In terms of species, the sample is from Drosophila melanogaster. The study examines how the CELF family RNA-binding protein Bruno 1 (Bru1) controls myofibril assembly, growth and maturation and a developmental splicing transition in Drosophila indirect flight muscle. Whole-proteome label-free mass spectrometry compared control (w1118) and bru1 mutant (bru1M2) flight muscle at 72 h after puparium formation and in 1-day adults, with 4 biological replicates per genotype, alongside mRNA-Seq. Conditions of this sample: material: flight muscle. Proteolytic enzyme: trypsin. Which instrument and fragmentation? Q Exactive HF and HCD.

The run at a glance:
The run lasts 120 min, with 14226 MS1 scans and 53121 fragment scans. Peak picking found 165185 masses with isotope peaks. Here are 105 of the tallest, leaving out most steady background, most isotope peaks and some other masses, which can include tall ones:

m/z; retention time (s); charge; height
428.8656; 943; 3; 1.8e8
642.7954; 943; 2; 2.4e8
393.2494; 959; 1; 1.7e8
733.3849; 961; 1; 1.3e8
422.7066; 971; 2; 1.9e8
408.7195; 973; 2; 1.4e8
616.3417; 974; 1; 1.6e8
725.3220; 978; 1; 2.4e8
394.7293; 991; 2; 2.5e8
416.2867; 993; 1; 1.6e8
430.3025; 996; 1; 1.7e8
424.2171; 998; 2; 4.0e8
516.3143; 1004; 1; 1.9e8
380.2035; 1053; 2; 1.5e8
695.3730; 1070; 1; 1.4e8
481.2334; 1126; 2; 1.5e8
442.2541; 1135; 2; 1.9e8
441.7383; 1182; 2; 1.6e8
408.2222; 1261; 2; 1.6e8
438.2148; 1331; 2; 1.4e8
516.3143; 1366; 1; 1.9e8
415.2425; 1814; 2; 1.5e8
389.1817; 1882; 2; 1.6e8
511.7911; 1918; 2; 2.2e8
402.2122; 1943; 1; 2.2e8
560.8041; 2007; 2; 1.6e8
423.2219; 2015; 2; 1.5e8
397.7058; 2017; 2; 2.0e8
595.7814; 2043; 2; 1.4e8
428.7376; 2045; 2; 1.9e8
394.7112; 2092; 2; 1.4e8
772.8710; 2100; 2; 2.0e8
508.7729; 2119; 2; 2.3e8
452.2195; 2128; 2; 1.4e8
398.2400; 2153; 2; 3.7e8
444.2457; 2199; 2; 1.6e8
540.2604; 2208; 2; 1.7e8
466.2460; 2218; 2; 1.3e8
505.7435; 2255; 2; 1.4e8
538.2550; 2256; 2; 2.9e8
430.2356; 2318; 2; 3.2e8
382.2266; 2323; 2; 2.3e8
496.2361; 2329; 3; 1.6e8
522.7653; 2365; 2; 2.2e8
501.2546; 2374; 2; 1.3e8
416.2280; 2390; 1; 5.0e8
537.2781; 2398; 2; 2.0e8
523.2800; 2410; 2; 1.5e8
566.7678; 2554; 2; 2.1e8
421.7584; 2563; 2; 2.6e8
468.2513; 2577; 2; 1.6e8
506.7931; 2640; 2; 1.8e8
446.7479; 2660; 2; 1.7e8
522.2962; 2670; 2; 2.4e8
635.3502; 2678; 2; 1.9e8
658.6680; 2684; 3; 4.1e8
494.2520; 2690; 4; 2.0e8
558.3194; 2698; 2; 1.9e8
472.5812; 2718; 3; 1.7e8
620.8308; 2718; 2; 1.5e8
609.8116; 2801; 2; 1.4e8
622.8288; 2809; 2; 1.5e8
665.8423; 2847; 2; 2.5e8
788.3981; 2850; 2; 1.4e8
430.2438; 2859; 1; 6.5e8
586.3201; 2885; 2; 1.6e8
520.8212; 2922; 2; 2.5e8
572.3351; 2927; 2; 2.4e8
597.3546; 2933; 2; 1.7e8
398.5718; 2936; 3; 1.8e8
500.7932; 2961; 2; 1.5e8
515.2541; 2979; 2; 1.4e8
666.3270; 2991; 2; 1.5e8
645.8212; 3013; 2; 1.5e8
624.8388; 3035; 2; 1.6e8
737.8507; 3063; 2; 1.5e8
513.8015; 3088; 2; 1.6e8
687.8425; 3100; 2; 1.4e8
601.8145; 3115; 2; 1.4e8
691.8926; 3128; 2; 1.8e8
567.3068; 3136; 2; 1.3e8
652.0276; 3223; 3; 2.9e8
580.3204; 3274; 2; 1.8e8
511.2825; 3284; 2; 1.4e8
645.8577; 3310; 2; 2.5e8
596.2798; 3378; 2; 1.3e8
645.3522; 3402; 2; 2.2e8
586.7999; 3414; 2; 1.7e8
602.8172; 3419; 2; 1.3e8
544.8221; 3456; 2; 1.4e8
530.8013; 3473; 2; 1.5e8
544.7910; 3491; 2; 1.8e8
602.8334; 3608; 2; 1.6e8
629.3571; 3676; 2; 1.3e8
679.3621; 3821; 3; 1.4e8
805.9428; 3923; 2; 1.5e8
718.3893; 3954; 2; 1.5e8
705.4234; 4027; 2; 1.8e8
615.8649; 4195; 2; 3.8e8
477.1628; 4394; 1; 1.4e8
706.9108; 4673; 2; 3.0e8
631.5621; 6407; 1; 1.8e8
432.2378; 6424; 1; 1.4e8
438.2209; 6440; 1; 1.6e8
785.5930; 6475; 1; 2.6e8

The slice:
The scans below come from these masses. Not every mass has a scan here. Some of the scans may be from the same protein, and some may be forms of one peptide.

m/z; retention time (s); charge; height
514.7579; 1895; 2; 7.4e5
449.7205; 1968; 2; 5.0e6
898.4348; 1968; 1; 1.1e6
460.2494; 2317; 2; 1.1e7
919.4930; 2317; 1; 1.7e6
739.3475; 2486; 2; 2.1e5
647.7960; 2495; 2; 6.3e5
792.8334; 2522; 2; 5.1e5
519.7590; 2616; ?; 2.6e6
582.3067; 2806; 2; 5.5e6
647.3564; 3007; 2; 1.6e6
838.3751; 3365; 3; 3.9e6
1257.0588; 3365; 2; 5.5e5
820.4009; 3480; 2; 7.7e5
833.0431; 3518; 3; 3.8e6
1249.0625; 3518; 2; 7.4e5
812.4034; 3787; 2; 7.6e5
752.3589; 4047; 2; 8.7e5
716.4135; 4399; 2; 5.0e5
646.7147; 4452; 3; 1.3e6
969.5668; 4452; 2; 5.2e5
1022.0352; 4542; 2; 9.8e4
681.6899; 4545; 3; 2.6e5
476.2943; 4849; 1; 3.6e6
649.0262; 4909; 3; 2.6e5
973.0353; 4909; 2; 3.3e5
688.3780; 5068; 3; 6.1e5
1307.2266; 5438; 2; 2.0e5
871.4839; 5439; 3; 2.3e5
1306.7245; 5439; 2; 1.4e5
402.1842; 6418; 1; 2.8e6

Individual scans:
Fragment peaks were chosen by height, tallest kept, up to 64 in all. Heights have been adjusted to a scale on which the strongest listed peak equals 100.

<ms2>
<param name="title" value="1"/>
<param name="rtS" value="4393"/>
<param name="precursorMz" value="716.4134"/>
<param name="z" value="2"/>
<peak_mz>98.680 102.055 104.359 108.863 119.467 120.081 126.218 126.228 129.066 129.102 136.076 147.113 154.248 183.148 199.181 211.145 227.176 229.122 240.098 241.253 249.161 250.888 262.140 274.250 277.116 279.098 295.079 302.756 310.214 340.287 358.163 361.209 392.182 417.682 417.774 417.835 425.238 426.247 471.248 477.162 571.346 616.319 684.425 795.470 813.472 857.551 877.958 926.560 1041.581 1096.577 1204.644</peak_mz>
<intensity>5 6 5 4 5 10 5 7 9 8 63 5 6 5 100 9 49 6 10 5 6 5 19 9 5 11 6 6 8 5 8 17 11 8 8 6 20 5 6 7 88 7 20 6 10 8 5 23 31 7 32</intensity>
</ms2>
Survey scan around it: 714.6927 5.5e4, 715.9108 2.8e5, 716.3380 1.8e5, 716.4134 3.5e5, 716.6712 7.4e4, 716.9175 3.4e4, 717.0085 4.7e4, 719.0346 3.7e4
Ion assignments: 102.055: E immonium | 129.102: y1-H2O | 136.076: Y immonium | 147.113: y1 | 183.148: int(LP-CO) | 199.181: a2 | 211.145: int(LP) | 227.176: b2 | 262.140: y2 | 279.098: int(YD) | 310.214: int(PLV) | 358.163: int(DLE) | 361.209: y3 | 392.182: int(LYD) | 425.238: int(PLVD) | 471.248: int(DLEL) | 571.346: y5 | 684.425: y6 | 795.470: y7-H2O | 813.472: y7 | 926.560: y8 | 1041.581: y9 | 1204.644: y10
Call: LLYDLELPLVDK selected as M+1 (confidence 0.99)
Source protein: C-1-tetrahydrofolate synthase, cytoplasmic (pug, O96553)

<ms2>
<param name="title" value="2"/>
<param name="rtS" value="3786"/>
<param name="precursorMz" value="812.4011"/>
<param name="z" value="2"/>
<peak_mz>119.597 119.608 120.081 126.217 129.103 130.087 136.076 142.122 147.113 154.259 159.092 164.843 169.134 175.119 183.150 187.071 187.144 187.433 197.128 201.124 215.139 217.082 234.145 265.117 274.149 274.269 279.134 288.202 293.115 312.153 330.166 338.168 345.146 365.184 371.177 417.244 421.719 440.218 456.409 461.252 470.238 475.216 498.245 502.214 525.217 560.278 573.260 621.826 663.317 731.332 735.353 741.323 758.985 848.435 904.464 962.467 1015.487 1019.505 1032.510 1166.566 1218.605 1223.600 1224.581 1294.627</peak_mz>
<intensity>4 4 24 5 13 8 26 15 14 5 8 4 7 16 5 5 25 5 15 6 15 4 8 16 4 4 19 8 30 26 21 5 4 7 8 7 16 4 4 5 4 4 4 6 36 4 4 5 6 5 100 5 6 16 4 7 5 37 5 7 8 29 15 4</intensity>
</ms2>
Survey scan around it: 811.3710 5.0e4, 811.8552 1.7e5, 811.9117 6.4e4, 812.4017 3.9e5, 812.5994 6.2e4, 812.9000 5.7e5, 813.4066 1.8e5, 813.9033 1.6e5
Ion assignments: 120.081: F immonium | 129.103: y1-H2O | 130.087: y1-NH3 | 147.113: y1 | 187.071: int(DA) | 187.144: a2 | 197.128: b2-H2O | 215.139: b2 | 217.082: int(TD) | 234.145: y2 | 312.153: b3-H2O | 330.166: b3 | 365.184: y3 | 371.177: int(PIC(cam)) | 440.218: b5-H2O | 502.214: int(PIC(cam)M) | 525.217: y4 | 735.353: y6 | 848.435: y7 | 1019.505: y9 | 1166.566: y10 | 1223.600: y11 | 1294.627: y12
Call: LTDAGFGNLPIC(cam)MSK (confidence 0.99)
Source protein: C-1-tetrahydrofolate synthase, cytoplasmic (pug, O96553)

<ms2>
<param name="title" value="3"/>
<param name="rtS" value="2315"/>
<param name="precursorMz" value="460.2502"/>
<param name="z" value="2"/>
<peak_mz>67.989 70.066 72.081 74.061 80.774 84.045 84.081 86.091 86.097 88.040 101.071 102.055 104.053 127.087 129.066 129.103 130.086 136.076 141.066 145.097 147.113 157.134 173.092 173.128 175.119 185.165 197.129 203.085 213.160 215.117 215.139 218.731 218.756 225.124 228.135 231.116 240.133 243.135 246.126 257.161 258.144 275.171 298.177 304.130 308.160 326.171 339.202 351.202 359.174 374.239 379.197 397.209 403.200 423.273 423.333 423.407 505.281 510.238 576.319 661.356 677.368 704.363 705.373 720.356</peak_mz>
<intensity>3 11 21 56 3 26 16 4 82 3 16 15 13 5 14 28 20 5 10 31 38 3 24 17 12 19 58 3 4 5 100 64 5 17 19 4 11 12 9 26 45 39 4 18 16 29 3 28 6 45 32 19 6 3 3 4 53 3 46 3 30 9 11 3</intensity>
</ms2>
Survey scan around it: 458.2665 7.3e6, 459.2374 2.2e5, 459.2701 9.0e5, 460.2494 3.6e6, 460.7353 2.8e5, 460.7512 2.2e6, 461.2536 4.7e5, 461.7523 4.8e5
Ion assignments: 72.081: V immonium | 74.061: T immonium | 84.045: E-H2O immonium | 84.081: K-NH3 immonium | 86.097: L/I immonium | 101.071: Q immonium | 102.055: a1 | 104.053: M immonium | 129.103: y1-H2O | 130.086: y1-NH3 | 145.097: int(TA-CO) | 147.113: y1 | 173.092: int(TA) | 203.085: int(AM) | 215.139: a2 | 225.124: b2-H2O | 228.135: int(VQ) | 231.116: int(MV) | 243.135: b2 | 257.161: y2-H2O | 258.144: y2-NH3 | 275.171: y2 | 326.171: b3-H2O | 359.174: int(MVQ) | 374.239: y3 | 397.209: b4-H2O | 403.200: int(TAMV) | 505.281: y4 | 576.319: y5 | 677.368: y6
Call: ELTAMVQK (confidence 0.99)
Source protein: Small ribosomal subunit protein uS3 (RpS3, Q06559)

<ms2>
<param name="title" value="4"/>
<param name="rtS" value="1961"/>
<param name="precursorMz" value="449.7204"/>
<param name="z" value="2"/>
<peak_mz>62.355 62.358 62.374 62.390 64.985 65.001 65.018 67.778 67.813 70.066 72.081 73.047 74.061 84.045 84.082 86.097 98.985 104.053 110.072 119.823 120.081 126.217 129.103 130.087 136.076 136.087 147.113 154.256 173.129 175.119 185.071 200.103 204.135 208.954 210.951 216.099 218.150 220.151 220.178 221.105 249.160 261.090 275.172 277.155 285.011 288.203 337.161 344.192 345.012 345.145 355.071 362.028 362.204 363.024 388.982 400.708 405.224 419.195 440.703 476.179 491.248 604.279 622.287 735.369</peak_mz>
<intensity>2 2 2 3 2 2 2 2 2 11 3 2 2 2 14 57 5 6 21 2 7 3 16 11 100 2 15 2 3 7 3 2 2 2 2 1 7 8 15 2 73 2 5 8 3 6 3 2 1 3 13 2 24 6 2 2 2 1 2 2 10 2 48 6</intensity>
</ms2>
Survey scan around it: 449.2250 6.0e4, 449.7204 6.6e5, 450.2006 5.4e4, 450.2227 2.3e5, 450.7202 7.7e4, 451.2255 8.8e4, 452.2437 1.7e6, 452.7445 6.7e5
Ion assignments: 84.045: E-H2O immonium | 84.082: K-NH3 immonium | 86.097: L/I immonium | 104.053: M immonium | 129.103: y1-H2O | 130.087: y1-NH3 | 136.076: Y immonium | 147.113: y1 | 216.099: int(SGA) | 218.150: y2 | 249.160: a2 | 261.090: int(ME) | 275.172: y3 | 277.155: b2 | 344.192: y4-H2O | 362.204: y4 | 491.248: y5 | 604.279: y6-H2O | 622.287: y6 | 735.369: y7
Call: YIMESGAK (confidence 0.99)
Source protein: Small ribosomal subunit protein uS3 (RpS3, Q06559)

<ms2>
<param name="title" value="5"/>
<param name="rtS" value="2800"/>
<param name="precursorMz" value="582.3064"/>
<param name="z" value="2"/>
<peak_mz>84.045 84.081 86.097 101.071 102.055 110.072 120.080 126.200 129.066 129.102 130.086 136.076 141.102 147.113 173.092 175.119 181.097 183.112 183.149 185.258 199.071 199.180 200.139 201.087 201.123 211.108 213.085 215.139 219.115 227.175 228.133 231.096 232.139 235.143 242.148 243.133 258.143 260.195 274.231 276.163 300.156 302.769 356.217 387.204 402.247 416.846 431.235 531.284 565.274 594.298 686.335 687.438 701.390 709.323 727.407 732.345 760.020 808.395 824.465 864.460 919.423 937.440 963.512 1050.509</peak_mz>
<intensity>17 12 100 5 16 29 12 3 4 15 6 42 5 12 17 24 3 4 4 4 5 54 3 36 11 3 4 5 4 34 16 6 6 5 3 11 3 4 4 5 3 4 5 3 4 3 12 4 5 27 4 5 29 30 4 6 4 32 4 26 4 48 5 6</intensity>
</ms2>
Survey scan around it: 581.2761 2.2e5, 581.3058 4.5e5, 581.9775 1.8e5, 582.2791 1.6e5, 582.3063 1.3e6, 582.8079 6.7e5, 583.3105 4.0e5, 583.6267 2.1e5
Ion assignments: 84.045: E-H2O immonium | 86.097: L/I immonium | 101.071: Q immonium | 102.055: E immonium | 136.076: Y immonium | 175.119: y1 | 199.180: a2 | 215.139: int(LE-CO) | 227.175: b2 | 232.139: y2 | 243.133: int(LE) | 356.217: b3 | 431.235: y4 | 594.298: y5 | 709.323: y6 | 808.395: y7 | 919.423: y8-H2O | 937.440: y8
Call: ILEVDYAQGR (confidence 0.99)
Source protein: COP9 signalosome complex subunit 7 (CSN7, Q9V4S8)

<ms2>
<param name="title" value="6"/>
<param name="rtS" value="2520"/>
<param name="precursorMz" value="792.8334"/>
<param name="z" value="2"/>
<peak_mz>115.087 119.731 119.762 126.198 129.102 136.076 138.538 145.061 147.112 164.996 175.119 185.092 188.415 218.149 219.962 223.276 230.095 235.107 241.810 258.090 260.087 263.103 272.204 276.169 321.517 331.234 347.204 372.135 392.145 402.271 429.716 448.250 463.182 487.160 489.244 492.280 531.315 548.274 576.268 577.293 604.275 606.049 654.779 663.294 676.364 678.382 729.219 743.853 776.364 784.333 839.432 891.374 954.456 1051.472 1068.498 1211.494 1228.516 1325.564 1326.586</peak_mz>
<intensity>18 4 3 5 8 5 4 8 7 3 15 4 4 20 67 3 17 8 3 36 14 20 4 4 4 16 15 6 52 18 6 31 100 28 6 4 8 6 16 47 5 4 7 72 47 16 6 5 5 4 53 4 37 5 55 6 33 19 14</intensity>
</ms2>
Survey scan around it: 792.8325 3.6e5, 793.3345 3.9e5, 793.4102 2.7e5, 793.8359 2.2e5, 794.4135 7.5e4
Ion assignments: 136.076: Y immonium | 145.061: b2 | 175.119: y1 | 230.095: int(PC(cam)-CO) | 258.090: int(PC(cam)) | 260.087: b3 | 276.169: y2 | 347.204: y3 | 372.135: int(PC(cam)N) | 448.250: y4 | 487.160: int(DPC(cam)N) | 577.293: y5 | 654.779: y11-NH3 2+ | 663.294: y11 2+ | 676.364: y6 | 729.219: b7-NH3 | 784.333: precursor-NH3 2+ | 839.432: y7 | 954.456: y8 | 1051.472: y9-NH3 | 1068.498: y9 | 1211.494: y10-NH3 | 1228.516: y10 | 1325.564: y11
Call: SGDPC(cam)NDYVETATR (confidence 0.99)
Source protein: Small ribosomal subunit protein uS3 (RpS3, Q06559)

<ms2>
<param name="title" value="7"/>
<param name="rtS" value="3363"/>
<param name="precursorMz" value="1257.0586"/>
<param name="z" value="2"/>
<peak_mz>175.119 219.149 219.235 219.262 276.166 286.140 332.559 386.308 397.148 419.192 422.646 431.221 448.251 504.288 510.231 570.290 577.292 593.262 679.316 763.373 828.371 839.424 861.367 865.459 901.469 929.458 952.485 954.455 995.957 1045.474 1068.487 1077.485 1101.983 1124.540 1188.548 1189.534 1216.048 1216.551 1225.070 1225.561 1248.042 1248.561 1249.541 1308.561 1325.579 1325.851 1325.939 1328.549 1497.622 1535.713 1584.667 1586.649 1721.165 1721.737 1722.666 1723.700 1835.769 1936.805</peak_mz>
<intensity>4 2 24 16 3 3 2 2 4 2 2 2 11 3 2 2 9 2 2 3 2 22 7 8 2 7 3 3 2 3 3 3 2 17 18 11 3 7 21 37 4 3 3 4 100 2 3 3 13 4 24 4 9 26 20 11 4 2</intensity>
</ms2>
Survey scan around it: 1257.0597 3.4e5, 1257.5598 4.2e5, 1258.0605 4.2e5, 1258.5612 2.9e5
Compared with scan 6, the neutral mass is about 928.45 Da heavier. Shared peaks include that scan's y1, y2, y4, y5, y7, y8, y9 and y11. Shifted by that mass: scan 6's b3 to 1188.548 (b11 here).
Ion assignments: 175.119: y1 | 219.149: a2 | 276.166: y2 | 286.140: int(DGL) | 397.148: int(HSGD) | 419.192: b4 | 431.221: y4-NH3 | 448.251: y4 | 577.292: y5 | 679.316: b6 | 839.424: y7 | 861.367: y15 2+ | 865.459: b8-CH4SO | 929.458: b8 | 952.485: b9-CH4SO | 954.455: y8 | 1068.487: y9 | 1124.540: b11-CH4SO | 1188.548: b11 | 1248.042: precursor-H2O 2+ | 1248.561: precursor-NH3 2+ | 1308.561: y11-NH3 | 1325.579: y11 | 1497.622: y13 | 1584.667: y14 | 1721.737: y15 | 1936.805: b17
Call: FVDGLM(ox)IHSGDPC(cam)NDYVETATR (confidence 0.99)
Source protein: Small ribosomal subunit protein uS3 (RpS3, Q06559)

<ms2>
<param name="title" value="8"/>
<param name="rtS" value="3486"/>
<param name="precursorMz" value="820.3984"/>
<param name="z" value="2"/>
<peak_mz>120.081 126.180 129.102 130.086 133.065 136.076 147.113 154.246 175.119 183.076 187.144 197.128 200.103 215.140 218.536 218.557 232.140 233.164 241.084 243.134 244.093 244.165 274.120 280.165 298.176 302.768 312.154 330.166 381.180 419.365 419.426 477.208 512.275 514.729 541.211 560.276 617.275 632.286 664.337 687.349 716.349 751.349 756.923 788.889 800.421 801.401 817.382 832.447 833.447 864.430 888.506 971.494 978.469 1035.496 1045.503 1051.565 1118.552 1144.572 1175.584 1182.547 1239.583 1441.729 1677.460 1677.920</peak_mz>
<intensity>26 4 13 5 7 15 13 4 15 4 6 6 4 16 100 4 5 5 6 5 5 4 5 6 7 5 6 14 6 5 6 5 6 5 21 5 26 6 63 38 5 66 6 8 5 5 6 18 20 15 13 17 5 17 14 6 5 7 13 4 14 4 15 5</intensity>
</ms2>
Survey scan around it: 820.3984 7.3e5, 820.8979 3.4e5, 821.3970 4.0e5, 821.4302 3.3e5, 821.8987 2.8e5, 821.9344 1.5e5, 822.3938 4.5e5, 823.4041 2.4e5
Relative to scan 2, the neutral mass is about 15.99 Da heavier. The peaks in common include that scan's b2, b3 and y1. Moved by the same mass: that scan's y3 to 381.180, y4 to 541.211, y6 to 751.349, y7 to 864.430, y9 to 1035.496.
Ion assignments: 120.081: F immonium | 129.102: y1-H2O | 130.086: y1-NH3 | 147.113: y1 | 187.144: a2 | 197.128: b2-H2O | 215.140: b2 | 244.093: int(DAG) | 312.154: b3-H2O | 330.166: b3 | 381.180: y3 | 541.211: y4 | 687.349: y6-CH4SO | 751.349: y6 | 864.430: y7 | 971.494: y9-CH4SO | 978.469: y8 | 1035.496: y9 | 1175.584: y11-CH4SO | 1239.583: y11
Call: LTDAGFGNLPIC(cam)M(ox)SK (confidence 0.99)
Source protein: C-1-tetrahydrofolate synthase, cytoplasmic (pug, O96553)

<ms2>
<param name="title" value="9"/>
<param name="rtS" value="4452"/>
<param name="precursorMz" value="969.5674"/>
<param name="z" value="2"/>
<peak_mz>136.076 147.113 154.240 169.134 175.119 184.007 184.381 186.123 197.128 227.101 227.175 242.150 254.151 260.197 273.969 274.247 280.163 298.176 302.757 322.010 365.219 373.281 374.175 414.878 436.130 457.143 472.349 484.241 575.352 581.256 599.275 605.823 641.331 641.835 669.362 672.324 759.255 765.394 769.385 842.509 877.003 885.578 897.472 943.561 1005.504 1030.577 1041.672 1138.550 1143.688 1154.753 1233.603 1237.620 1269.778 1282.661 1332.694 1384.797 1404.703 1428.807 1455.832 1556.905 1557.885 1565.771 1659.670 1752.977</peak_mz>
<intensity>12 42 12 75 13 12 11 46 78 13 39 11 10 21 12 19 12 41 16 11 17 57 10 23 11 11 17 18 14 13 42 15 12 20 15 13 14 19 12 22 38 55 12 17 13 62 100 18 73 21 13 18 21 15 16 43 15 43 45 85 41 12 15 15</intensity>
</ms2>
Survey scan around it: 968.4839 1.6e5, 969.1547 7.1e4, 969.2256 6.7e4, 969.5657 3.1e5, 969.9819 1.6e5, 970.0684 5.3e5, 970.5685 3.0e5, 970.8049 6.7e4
Ion assignments: 147.113: y1 | 169.134: int(PV-CO) | 186.123: b2 | 197.128: int(PV) | 227.175: int(LL) | 242.150: int(GAL) | 260.197: y2 | 280.163: int(PVT-H2O) | 298.176: int(PVT) | 365.219: b4-NH3 | 373.281: y3 | 472.349: y4 | 484.241: int(PVTAD) | 641.835: b14 2+ | 669.362: b7 | 877.003: y18 2+ | 885.578: y9 | 897.472: b9 | 1041.672: y11 | 1154.753: y12 | 1269.778: y13 | 1282.661: b14 | 1384.797: y14 | 1455.832: y15 | 1556.905: y16
Call: GKPVTADDLGVTGALAVLLK (confidence 0.99)
Source protein: C-1-tetrahydrofolate synthase, cytoplasmic (pug, O96553)

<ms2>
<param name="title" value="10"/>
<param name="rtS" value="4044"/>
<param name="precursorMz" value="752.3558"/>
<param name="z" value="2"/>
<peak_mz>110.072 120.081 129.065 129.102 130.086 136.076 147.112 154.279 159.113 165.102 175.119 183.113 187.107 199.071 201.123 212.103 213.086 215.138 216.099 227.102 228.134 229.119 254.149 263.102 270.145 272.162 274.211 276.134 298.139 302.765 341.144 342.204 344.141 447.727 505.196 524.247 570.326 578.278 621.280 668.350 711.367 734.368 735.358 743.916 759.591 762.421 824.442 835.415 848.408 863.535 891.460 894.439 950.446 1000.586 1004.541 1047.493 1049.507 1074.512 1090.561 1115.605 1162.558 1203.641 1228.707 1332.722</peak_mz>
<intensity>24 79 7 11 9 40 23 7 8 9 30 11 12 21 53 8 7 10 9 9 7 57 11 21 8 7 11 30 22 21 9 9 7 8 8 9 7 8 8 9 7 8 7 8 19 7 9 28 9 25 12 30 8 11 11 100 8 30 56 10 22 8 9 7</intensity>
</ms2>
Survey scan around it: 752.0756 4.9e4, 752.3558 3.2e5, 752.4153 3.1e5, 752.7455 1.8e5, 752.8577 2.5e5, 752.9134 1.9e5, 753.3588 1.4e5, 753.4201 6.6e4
Ion assignments: 175.119: y1 | 201.123: a2 | 229.119: b2 | 342.204: b3 | 524.247: y8 2+ | 621.280: y4 | 734.368: y5 | 835.415: y6 | 950.446: y7 | 1047.493: y8
Call: LDIDPDTIMWER (confidence 0.90)
Source protein: C-1-tetrahydrofolate synthase, cytoplasmic (pug, O96553)

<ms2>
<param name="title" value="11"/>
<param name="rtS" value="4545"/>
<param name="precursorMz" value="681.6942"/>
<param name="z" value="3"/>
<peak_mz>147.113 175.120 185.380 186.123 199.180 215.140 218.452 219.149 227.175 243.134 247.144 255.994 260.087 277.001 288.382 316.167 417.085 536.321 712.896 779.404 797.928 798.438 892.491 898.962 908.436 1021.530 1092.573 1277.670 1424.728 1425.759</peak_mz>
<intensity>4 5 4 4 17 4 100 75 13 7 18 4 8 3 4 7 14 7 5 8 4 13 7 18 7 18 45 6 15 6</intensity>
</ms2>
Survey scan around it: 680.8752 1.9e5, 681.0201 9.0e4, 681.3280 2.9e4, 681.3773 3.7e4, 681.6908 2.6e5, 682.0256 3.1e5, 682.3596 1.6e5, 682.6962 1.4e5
Ion assignments: 175.120: y1 | 186.123: y3-H2O 2+ | 215.140: int(LT) | 219.149: a2 | 243.134: int(EL) | 247.144: b2 | 260.087: int(SDG) | 316.167: b3-H2O | 536.321: y4 | 779.404: y6 | 797.928: y13 2+ | 892.491: y7 | 898.962: y15 2+ | 1021.530: y8 | 1092.573: y9 | 1277.670: y10 | 1424.728: y11
Call: FVSDGIFK(cam)AELNEFLTR (confidence 0.85)
Source protein: Small ribosomal subunit protein uS3 (RpS3, Q06559)

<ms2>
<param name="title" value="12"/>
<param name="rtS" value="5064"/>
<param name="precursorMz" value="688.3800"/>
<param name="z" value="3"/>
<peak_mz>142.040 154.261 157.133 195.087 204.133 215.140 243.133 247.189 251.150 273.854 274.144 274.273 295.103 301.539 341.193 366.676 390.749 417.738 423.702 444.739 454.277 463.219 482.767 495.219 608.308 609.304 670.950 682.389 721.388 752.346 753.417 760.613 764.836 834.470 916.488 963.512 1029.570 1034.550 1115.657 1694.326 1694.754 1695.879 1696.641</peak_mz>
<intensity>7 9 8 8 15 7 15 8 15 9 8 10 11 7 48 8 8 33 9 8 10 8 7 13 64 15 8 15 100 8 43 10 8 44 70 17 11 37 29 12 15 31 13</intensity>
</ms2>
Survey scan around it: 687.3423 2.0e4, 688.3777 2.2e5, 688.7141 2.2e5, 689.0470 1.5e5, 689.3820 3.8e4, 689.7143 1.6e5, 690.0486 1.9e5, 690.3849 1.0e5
Ion assignments: 195.087: int(HG) | 204.133: y2 | 215.140: int(LE-CO) | 243.133: int(LE) | 251.150: b2 | 341.193: y3 | 417.738: b7 2+ | 454.277: y4 | 463.219: int(IYAD) | 495.219: b4 | 608.308: b5 | 682.389: y6 | 721.388: b6 | 753.417: y7 | 834.470: b7 | 916.488: y8 | 963.512: b8 | 1029.570: y9 | 1034.550: b9
Call: HLEDIIIEAIYADIIHGK (confidence 0.99)
Source protein: COP9 signalosome complex subunit 7 (CSN7, Q9V4S8)

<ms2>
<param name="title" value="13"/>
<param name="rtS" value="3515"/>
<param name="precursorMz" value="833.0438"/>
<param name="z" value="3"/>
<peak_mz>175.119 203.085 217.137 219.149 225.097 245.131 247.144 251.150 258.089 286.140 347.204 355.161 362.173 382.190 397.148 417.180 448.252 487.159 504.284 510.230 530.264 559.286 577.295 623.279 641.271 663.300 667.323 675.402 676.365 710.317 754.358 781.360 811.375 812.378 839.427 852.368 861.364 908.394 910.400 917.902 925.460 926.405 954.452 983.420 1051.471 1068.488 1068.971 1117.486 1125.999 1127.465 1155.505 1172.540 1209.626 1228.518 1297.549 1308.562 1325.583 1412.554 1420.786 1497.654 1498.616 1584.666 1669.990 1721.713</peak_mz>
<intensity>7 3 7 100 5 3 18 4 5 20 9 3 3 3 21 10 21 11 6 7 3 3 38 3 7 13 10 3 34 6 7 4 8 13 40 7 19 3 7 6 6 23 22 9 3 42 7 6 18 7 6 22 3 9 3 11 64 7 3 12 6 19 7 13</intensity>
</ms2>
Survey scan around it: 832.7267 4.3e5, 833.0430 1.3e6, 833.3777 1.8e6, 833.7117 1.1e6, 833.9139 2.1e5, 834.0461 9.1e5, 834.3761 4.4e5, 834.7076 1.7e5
Relative to scan 7, the neutral mass is about 15.99 Da lighter. Shared peaks include scan 7's y5, y7, y8, y9, y11, y14, y15 and y15 2+. Moved by the same mass: that scan's b11 to 1172.540.
Ion assignments: 175.119: y1 | 217.137: int(LM-CO) | 219.149: a2 | 225.097: int(HS) | 245.131: int(LM) | 247.144: b2 | 251.150: int(IH) | 258.089: int(PC(cam)) | 286.140: int(DGL) | 347.204: y3 | 362.173: b3 | 382.190: int(MIH) | 397.148: int(HSGD) | 417.180: int(DGLM) | 448.252: y4 | 487.159: int(DPC(cam)N) | 559.286: y5-H2O | 577.295: y5 | 663.300: y11 2+ | 676.365: y6 | 839.427: y7 | 852.368: y15-H2O 2+ | 861.364: y15 2+ | 917.902: y16 2+ | 954.452: y8 | 983.420: y17 2+ | 1051.471: y9-NH3 | 1068.488: y9 | 1117.486: y20-NH3 2+ | 1125.999: y20 2+ | 1172.540: b11 | 1228.518: y10 | 1308.562: y11-NH3 | 1325.583: y11 | 1584.666: y14 | 1721.713: y15
Call: FVDGLMIHSGDPC(cam)NDYVETATR (confidence 0.99)
Source protein: Small ribosomal subunit protein uS3 (RpS3, Q06559)

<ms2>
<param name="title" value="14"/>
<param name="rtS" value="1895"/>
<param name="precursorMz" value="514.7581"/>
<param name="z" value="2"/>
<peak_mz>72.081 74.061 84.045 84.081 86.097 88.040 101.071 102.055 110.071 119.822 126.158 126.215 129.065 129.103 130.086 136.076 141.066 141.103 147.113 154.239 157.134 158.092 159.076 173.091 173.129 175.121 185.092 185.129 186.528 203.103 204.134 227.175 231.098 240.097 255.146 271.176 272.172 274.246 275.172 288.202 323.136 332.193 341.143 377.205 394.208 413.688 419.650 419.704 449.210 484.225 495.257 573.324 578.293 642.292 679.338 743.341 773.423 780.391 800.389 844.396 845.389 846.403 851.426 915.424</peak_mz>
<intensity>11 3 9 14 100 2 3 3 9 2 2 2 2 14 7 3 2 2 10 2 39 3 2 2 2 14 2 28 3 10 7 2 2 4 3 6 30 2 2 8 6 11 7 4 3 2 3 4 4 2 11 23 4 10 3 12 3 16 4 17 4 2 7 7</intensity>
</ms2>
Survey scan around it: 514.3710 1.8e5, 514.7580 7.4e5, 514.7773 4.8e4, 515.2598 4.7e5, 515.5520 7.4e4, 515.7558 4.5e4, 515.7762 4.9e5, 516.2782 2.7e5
Ion assignments: 74.061: T immonium | 84.081: K-NH3 immonium | 86.097: L/I immonium | 101.071: int(GA-CO) | 129.065: int(GA) | 129.103: y1-H2O | 130.086: y1-NH3 | 136.076: Y immonium | 147.113: y1 | 157.134: a2 | 173.091: int(AT) | 185.092: int(TT-H2O) | 185.129: b2 | 203.103: int(TT) | 204.134: y2 | 275.172: y3 | 332.193: y4 | 413.688: y8-H2O 2+ | 449.210: y9-H2O 2+ | 495.257: y5 | 578.293: y6-CH4SO | 642.292: y6 | 679.338: y7-CH4SO | 743.341: y7 | 780.391: y8-CH4SO | 851.426: y9-CH4SO | 915.424: y9
Call: IATTM(ox)YGAGK (confidence 0.99)
Source protein: C-1-tetrahydrofolate synthase, cytoplasmic (pug, O96553)

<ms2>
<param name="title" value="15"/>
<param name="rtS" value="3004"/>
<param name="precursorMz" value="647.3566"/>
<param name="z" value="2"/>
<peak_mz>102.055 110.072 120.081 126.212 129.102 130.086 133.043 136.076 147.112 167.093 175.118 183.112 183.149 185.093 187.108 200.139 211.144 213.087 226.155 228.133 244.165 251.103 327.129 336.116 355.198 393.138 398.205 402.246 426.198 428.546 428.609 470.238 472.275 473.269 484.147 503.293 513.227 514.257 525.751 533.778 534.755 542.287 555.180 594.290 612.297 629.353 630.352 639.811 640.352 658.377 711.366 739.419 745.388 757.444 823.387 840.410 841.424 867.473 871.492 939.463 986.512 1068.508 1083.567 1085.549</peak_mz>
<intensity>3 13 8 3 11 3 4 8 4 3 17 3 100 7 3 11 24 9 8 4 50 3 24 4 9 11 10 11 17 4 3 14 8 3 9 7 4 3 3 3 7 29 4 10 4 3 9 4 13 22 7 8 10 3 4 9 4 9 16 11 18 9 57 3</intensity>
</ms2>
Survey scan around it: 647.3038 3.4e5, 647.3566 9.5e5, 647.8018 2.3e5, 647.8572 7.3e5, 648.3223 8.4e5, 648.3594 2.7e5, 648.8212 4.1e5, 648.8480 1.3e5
Ion assignments: 102.055: E immonium | 129.102: y1-H2O | 130.086: y1-NH3 | 147.112: y1 | 183.149: a2 | 185.093: int(PD-CO) | 187.108: int(VS) | 211.144: b2 | 213.087: int(PD) | 226.155: y2-H2O | 244.165: y2 | 327.129: int(PDN) | 355.198: y3-H2O | 426.198: int(PDNV) | 472.275: y4 | 513.227: int(PDNVS) | 533.778: y10-NH3 2+ | 542.287: y10 2+ | 612.297: int(PDNVSV) | 658.377: y6 | 757.444: y7 | 871.492: y8 | 986.512: y9 | 1083.567: y10
Call: PLPDNVSVVEPK (confidence 0.99)
Source protein: Small ribosomal subunit protein uS3 (RpS3, Q06559)

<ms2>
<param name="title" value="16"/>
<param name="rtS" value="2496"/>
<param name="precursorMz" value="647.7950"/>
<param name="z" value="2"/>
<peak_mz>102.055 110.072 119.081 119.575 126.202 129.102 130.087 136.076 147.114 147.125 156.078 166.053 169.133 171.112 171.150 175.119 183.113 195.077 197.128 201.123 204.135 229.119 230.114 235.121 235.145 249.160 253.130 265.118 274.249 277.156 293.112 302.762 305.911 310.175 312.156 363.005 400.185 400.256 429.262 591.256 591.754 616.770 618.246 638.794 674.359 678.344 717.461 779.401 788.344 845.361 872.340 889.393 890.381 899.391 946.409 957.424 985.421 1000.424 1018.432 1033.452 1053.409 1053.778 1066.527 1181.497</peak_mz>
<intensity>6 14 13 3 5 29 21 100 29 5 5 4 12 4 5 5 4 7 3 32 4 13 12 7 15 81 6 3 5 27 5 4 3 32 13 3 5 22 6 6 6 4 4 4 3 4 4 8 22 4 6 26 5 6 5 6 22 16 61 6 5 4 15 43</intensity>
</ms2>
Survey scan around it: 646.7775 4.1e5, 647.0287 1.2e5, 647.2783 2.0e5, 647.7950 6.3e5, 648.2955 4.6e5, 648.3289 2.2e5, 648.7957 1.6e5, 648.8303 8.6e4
Ion assignments: 102.055: E immonium | 129.102: y1-H2O | 130.087: y1-NH3 | 136.076: Y immonium | 147.114: y1 | 249.160: a2 | 265.118: int(YE-CO) | 277.156: b2 | 293.112: int(YE) | 310.175: y2 | 591.256: y9 2+ | 591.754: y9 2+ 13C | 638.794: precursor-H2O 2+ | 788.344: y6 | 889.393: y7 | 957.424: a8 | 985.421: b8 | 1000.424: y8-H2O | 1018.432: y8 | 1181.497: y9
Call: IYETPETEYK + a sodium ion in place of a proton (+21.982 Da) (site open) (confidence 0.90)
Source protein: Small ribosomal subunit protein uS3 (RpS3, Q06559)

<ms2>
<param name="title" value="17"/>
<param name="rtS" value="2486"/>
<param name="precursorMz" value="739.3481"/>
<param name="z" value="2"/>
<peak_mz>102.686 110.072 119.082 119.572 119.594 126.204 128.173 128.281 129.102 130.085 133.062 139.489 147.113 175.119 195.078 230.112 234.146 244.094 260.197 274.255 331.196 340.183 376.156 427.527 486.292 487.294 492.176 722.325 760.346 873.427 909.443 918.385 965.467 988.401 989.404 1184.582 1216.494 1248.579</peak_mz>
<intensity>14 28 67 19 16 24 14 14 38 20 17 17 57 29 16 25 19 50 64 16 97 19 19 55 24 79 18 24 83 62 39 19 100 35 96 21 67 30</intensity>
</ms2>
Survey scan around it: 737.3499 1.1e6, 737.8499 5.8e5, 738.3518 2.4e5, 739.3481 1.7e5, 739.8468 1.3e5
Ion assignments: 129.102: y1-H2O | 130.085: y1-NH3 | 147.113: y1 | 230.112: b2 | 234.146: y2 | 331.196: y3 | 376.156: int(DM(ox)L) | 492.176: b4 | 760.346: y7 | 873.427: y8 | 1184.582: y11-CH4SO | 1248.579: y11
Call: TQDM(ox)LLGNEEPSK (confidence 0.99)
Source protein: COP9 signalosome complex subunit 7 (CSN7, Q9V4S8)

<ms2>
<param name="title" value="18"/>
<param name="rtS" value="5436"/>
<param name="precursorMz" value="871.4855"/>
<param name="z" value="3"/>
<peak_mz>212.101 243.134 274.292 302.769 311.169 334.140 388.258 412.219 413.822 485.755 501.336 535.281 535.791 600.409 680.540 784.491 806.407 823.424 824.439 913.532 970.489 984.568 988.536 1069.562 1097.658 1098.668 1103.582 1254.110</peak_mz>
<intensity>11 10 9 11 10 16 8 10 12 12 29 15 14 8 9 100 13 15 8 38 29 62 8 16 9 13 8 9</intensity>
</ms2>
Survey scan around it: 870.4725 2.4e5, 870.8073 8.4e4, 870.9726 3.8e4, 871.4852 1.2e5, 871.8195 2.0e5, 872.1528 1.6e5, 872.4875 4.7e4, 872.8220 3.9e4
Ion assignments: 212.101: int(PN) | 243.134: int(LE) | 311.169: int(PNV) | 334.140: int(FGE) | 388.258: y3 | 501.336: y4 | 600.409: y5 | 784.491: y7 | 806.407: b8-NH3 | 823.424: b8 | 913.532: y8 | 970.489: b9 | 984.568: y9 | 1069.562: b10 | 1097.658: y10
Call: QALEAPNVFVFGELLAEPSVLQLK (confidence 0.90)
Source protein: COP9 signalosome complex subunit 7 (CSN7, Q9V4S8)

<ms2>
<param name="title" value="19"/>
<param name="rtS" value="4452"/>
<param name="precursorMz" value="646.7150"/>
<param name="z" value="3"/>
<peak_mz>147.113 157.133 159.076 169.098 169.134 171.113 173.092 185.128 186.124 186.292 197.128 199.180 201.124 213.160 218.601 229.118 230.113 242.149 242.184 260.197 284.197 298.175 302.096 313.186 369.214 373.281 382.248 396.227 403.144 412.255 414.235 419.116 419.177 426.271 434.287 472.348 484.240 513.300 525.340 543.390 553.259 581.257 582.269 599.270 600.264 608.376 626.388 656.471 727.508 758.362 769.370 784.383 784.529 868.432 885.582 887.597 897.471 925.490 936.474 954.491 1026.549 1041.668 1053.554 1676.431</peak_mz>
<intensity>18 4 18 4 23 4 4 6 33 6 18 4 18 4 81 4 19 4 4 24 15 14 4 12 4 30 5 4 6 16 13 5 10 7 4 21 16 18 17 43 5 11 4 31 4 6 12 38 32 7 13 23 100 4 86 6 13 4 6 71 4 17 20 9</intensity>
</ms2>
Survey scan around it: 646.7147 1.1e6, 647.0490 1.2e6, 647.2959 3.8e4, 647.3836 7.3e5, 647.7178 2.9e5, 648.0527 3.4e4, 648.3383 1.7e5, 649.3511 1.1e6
The same neutral mass as scan 9, in a different charge state and at about the same time. Shared peaks include scan 9's b2, b9, y1, y2, y3, y4, y9 and y11.
Ion assignments: 147.113: y1 | 157.133: int(AL-CO) | 159.076: int(TG) | 169.098: b2-NH3 | 169.134: int(PV-CO) | 171.113: int(LG) | 173.092: int(TA) | 185.128: int(AL) | 186.124: b2 | 197.128: int(PV) | 201.124: int(VT) | 213.160: int(VL) | 229.118: int(DL) | 230.113: int(TGA) | 242.149: b5 2+ | 242.184: y2-H2O | 260.197: y2 | 284.197: int(LAV) | 298.175: int(PVT) | 313.186: int(GALA) | 369.214: int(PVTA) | 373.281: y3 | 382.248: b4 | 403.144: int(TADD) | 426.271: int(KPVT) | 434.287: y9-H2O 2+ | 472.348: y4 | 484.240: int(PVTAD) | 543.390: y5 | 599.270: int(PVTADD) | 626.388: y13-H2O 2+ | 656.471: y6 | 727.508: y7 | 784.383: b8 | 784.529: y8 | 885.582: y9 | 897.471: b9 | 936.474: b10-H2O | 954.491: b10 | 1041.668: y11 | 1053.554: b11
Call: GKPVTADDLGVTGALAVLLK (confidence 0.99)
Source protein: C-1-tetrahydrofolate synthase, cytoplasmic (pug, O96553)

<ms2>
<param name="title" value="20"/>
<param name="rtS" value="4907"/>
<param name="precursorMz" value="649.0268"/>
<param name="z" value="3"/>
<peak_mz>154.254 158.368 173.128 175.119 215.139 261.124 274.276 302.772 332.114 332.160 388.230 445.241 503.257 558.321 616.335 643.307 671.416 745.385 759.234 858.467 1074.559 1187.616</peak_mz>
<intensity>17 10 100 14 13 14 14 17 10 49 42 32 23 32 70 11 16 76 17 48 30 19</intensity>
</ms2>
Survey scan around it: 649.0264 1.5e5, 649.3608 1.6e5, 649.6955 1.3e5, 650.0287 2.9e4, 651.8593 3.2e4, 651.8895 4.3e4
Ion assignments: 173.128: a2 | 175.119: y1 | 261.124: int(PY) | 332.160: int(PYA) | 388.230: y3 | 445.241: int(IPYA) | 503.257: y4 | 616.335: y5 | 671.416: int(PYALLL) | 745.385: y6 | 858.467: y7 | 1187.616: y10
Call: SIPYALLLSELEIDNVR (confidence 0.99)
Source protein: COP9 signalosome complex subunit 7 (CSN7, Q9V4S8)

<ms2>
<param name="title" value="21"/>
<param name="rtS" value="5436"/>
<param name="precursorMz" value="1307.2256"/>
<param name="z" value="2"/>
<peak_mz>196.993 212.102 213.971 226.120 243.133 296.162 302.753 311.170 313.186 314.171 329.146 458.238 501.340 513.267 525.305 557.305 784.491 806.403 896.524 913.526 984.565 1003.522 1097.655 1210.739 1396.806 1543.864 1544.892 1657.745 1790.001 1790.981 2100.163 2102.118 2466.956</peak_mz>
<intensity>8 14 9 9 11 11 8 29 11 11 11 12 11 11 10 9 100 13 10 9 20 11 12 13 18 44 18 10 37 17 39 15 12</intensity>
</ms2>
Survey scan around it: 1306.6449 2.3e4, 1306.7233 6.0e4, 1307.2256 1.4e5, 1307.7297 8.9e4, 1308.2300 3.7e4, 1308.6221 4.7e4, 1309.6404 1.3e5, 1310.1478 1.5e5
Ion assignments: 212.102: int(PN) | 243.133: int(LE) | 296.162: b3-NH3 | 311.170: int(PNV) | 313.186: b3 | 314.171: int(ALE) | 458.238: int(PNVF) | 501.340: y4 | 513.267: b5 | 525.305: int(PSVLQ) | 557.305: int(PNVFV) | 784.491: y7 | 806.403: b8-NH3 | 913.526: y8 | 984.565: y9 | 1097.655: y10 | 1210.739: y11 | 1396.806: y13 | 1543.864: y14 | 1790.001: y16 | 2100.163: y19
Call: QALEAPNVFVFGELLAEPSVLQLK selected as M+1 (confidence 0.90)
Source protein: COP9 signalosome complex subunit 7 (CSN7, Q9V4S8)

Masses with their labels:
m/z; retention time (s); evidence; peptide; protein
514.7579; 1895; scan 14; IATTM(ox)YGAGK; pug
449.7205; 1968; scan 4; YIMESGAK; RpS3
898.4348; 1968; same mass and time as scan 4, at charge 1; YIMESGAK; RpS3
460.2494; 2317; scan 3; ELTAMVQK; RpS3
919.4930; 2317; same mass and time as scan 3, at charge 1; ELTAMVQK; RpS3
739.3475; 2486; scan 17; TQDM(ox)LLGNEEPSK; CSN7
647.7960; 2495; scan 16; IYETPETEYK plus a sodium ion in place of a proton (+21.982 Da), site not determined; RpS3
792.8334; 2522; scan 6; SGDPC(cam)NDYVETATR; RpS3
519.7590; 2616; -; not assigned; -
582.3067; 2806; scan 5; ILEVDYAQGR; CSN7
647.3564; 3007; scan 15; PLPDNVSVVEPK; RpS3
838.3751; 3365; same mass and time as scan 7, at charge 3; FVDGLM(ox)IHSGDPC(cam)NDYVETATR; RpS3
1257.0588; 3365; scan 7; FVDGLM(ox)IHSGDPC(cam)NDYVETATR; RpS3
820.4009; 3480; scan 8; LTDAGFGNLPIC(cam)M(ox)SK; pug
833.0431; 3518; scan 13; FVDGLMIHSGDPC(cam)NDYVETATR; RpS3
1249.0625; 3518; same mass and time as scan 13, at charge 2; FVDGLMIHSGDPC(cam)NDYVETATR; RpS3
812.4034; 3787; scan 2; LTDAGFGNLPIC(cam)MSK; pug
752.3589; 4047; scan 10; LDIDPDTIMWER; pug
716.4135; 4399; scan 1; LLYDLELPLVDK selected as M+1; pug
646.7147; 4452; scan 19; GKPVTADDLGVTGALAVLLK; pug
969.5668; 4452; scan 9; GKPVTADDLGVTGALAVLLK; pug
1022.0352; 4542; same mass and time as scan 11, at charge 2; FVSDGIFK(cam)AELNEFLTR; RpS3
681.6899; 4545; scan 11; FVSDGIFK(cam)AELNEFLTR; RpS3
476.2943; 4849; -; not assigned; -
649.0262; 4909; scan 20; SIPYALLLSELEIDNVR; CSN7
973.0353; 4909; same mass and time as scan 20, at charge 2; SIPYALLLSELEIDNVR; CSN7
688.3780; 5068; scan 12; HLEDIIIEAIYADIIHGK; CSN7
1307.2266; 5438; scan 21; QALEAPNVFVFGELLAEPSVLQLK selected as M+1; CSN7
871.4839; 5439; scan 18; QALEAPNVFVFGELLAEPSVLQLK; CSN7
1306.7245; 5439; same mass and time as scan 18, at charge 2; QALEAPNVFVFGELLAEPSVLQLK; CSN7
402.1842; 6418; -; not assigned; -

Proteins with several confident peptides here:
- Scans 1, 2, 8, 9, 10, 14 and 19: 5 peptides of C-1-tetrahydrofolate synthase, cytoplasmic (pug, O96553). These scans cover residues 554-565, 630-649, 847-858, 862-871 and 885-899 of its 968 residues.
- Scans 3, 4, 6, 7, 11, 13, 15 and 16: 7 peptides of Small ribosomal subunit protein uS3 (RpS3, Q06559). These scans cover residues 13-29, 70-77, 127-134, 154-175, 205-216 and 220-229 of its 246 residues.
- Scans 5, 12, 17, 18, 20 and 21: 5 peptides of COP9 signalosome complex subunit 7 (CSN7, Q9V4S8). These scans cover residues 2-14, 41-64, 118-152 and 159-168 of its 278 residues.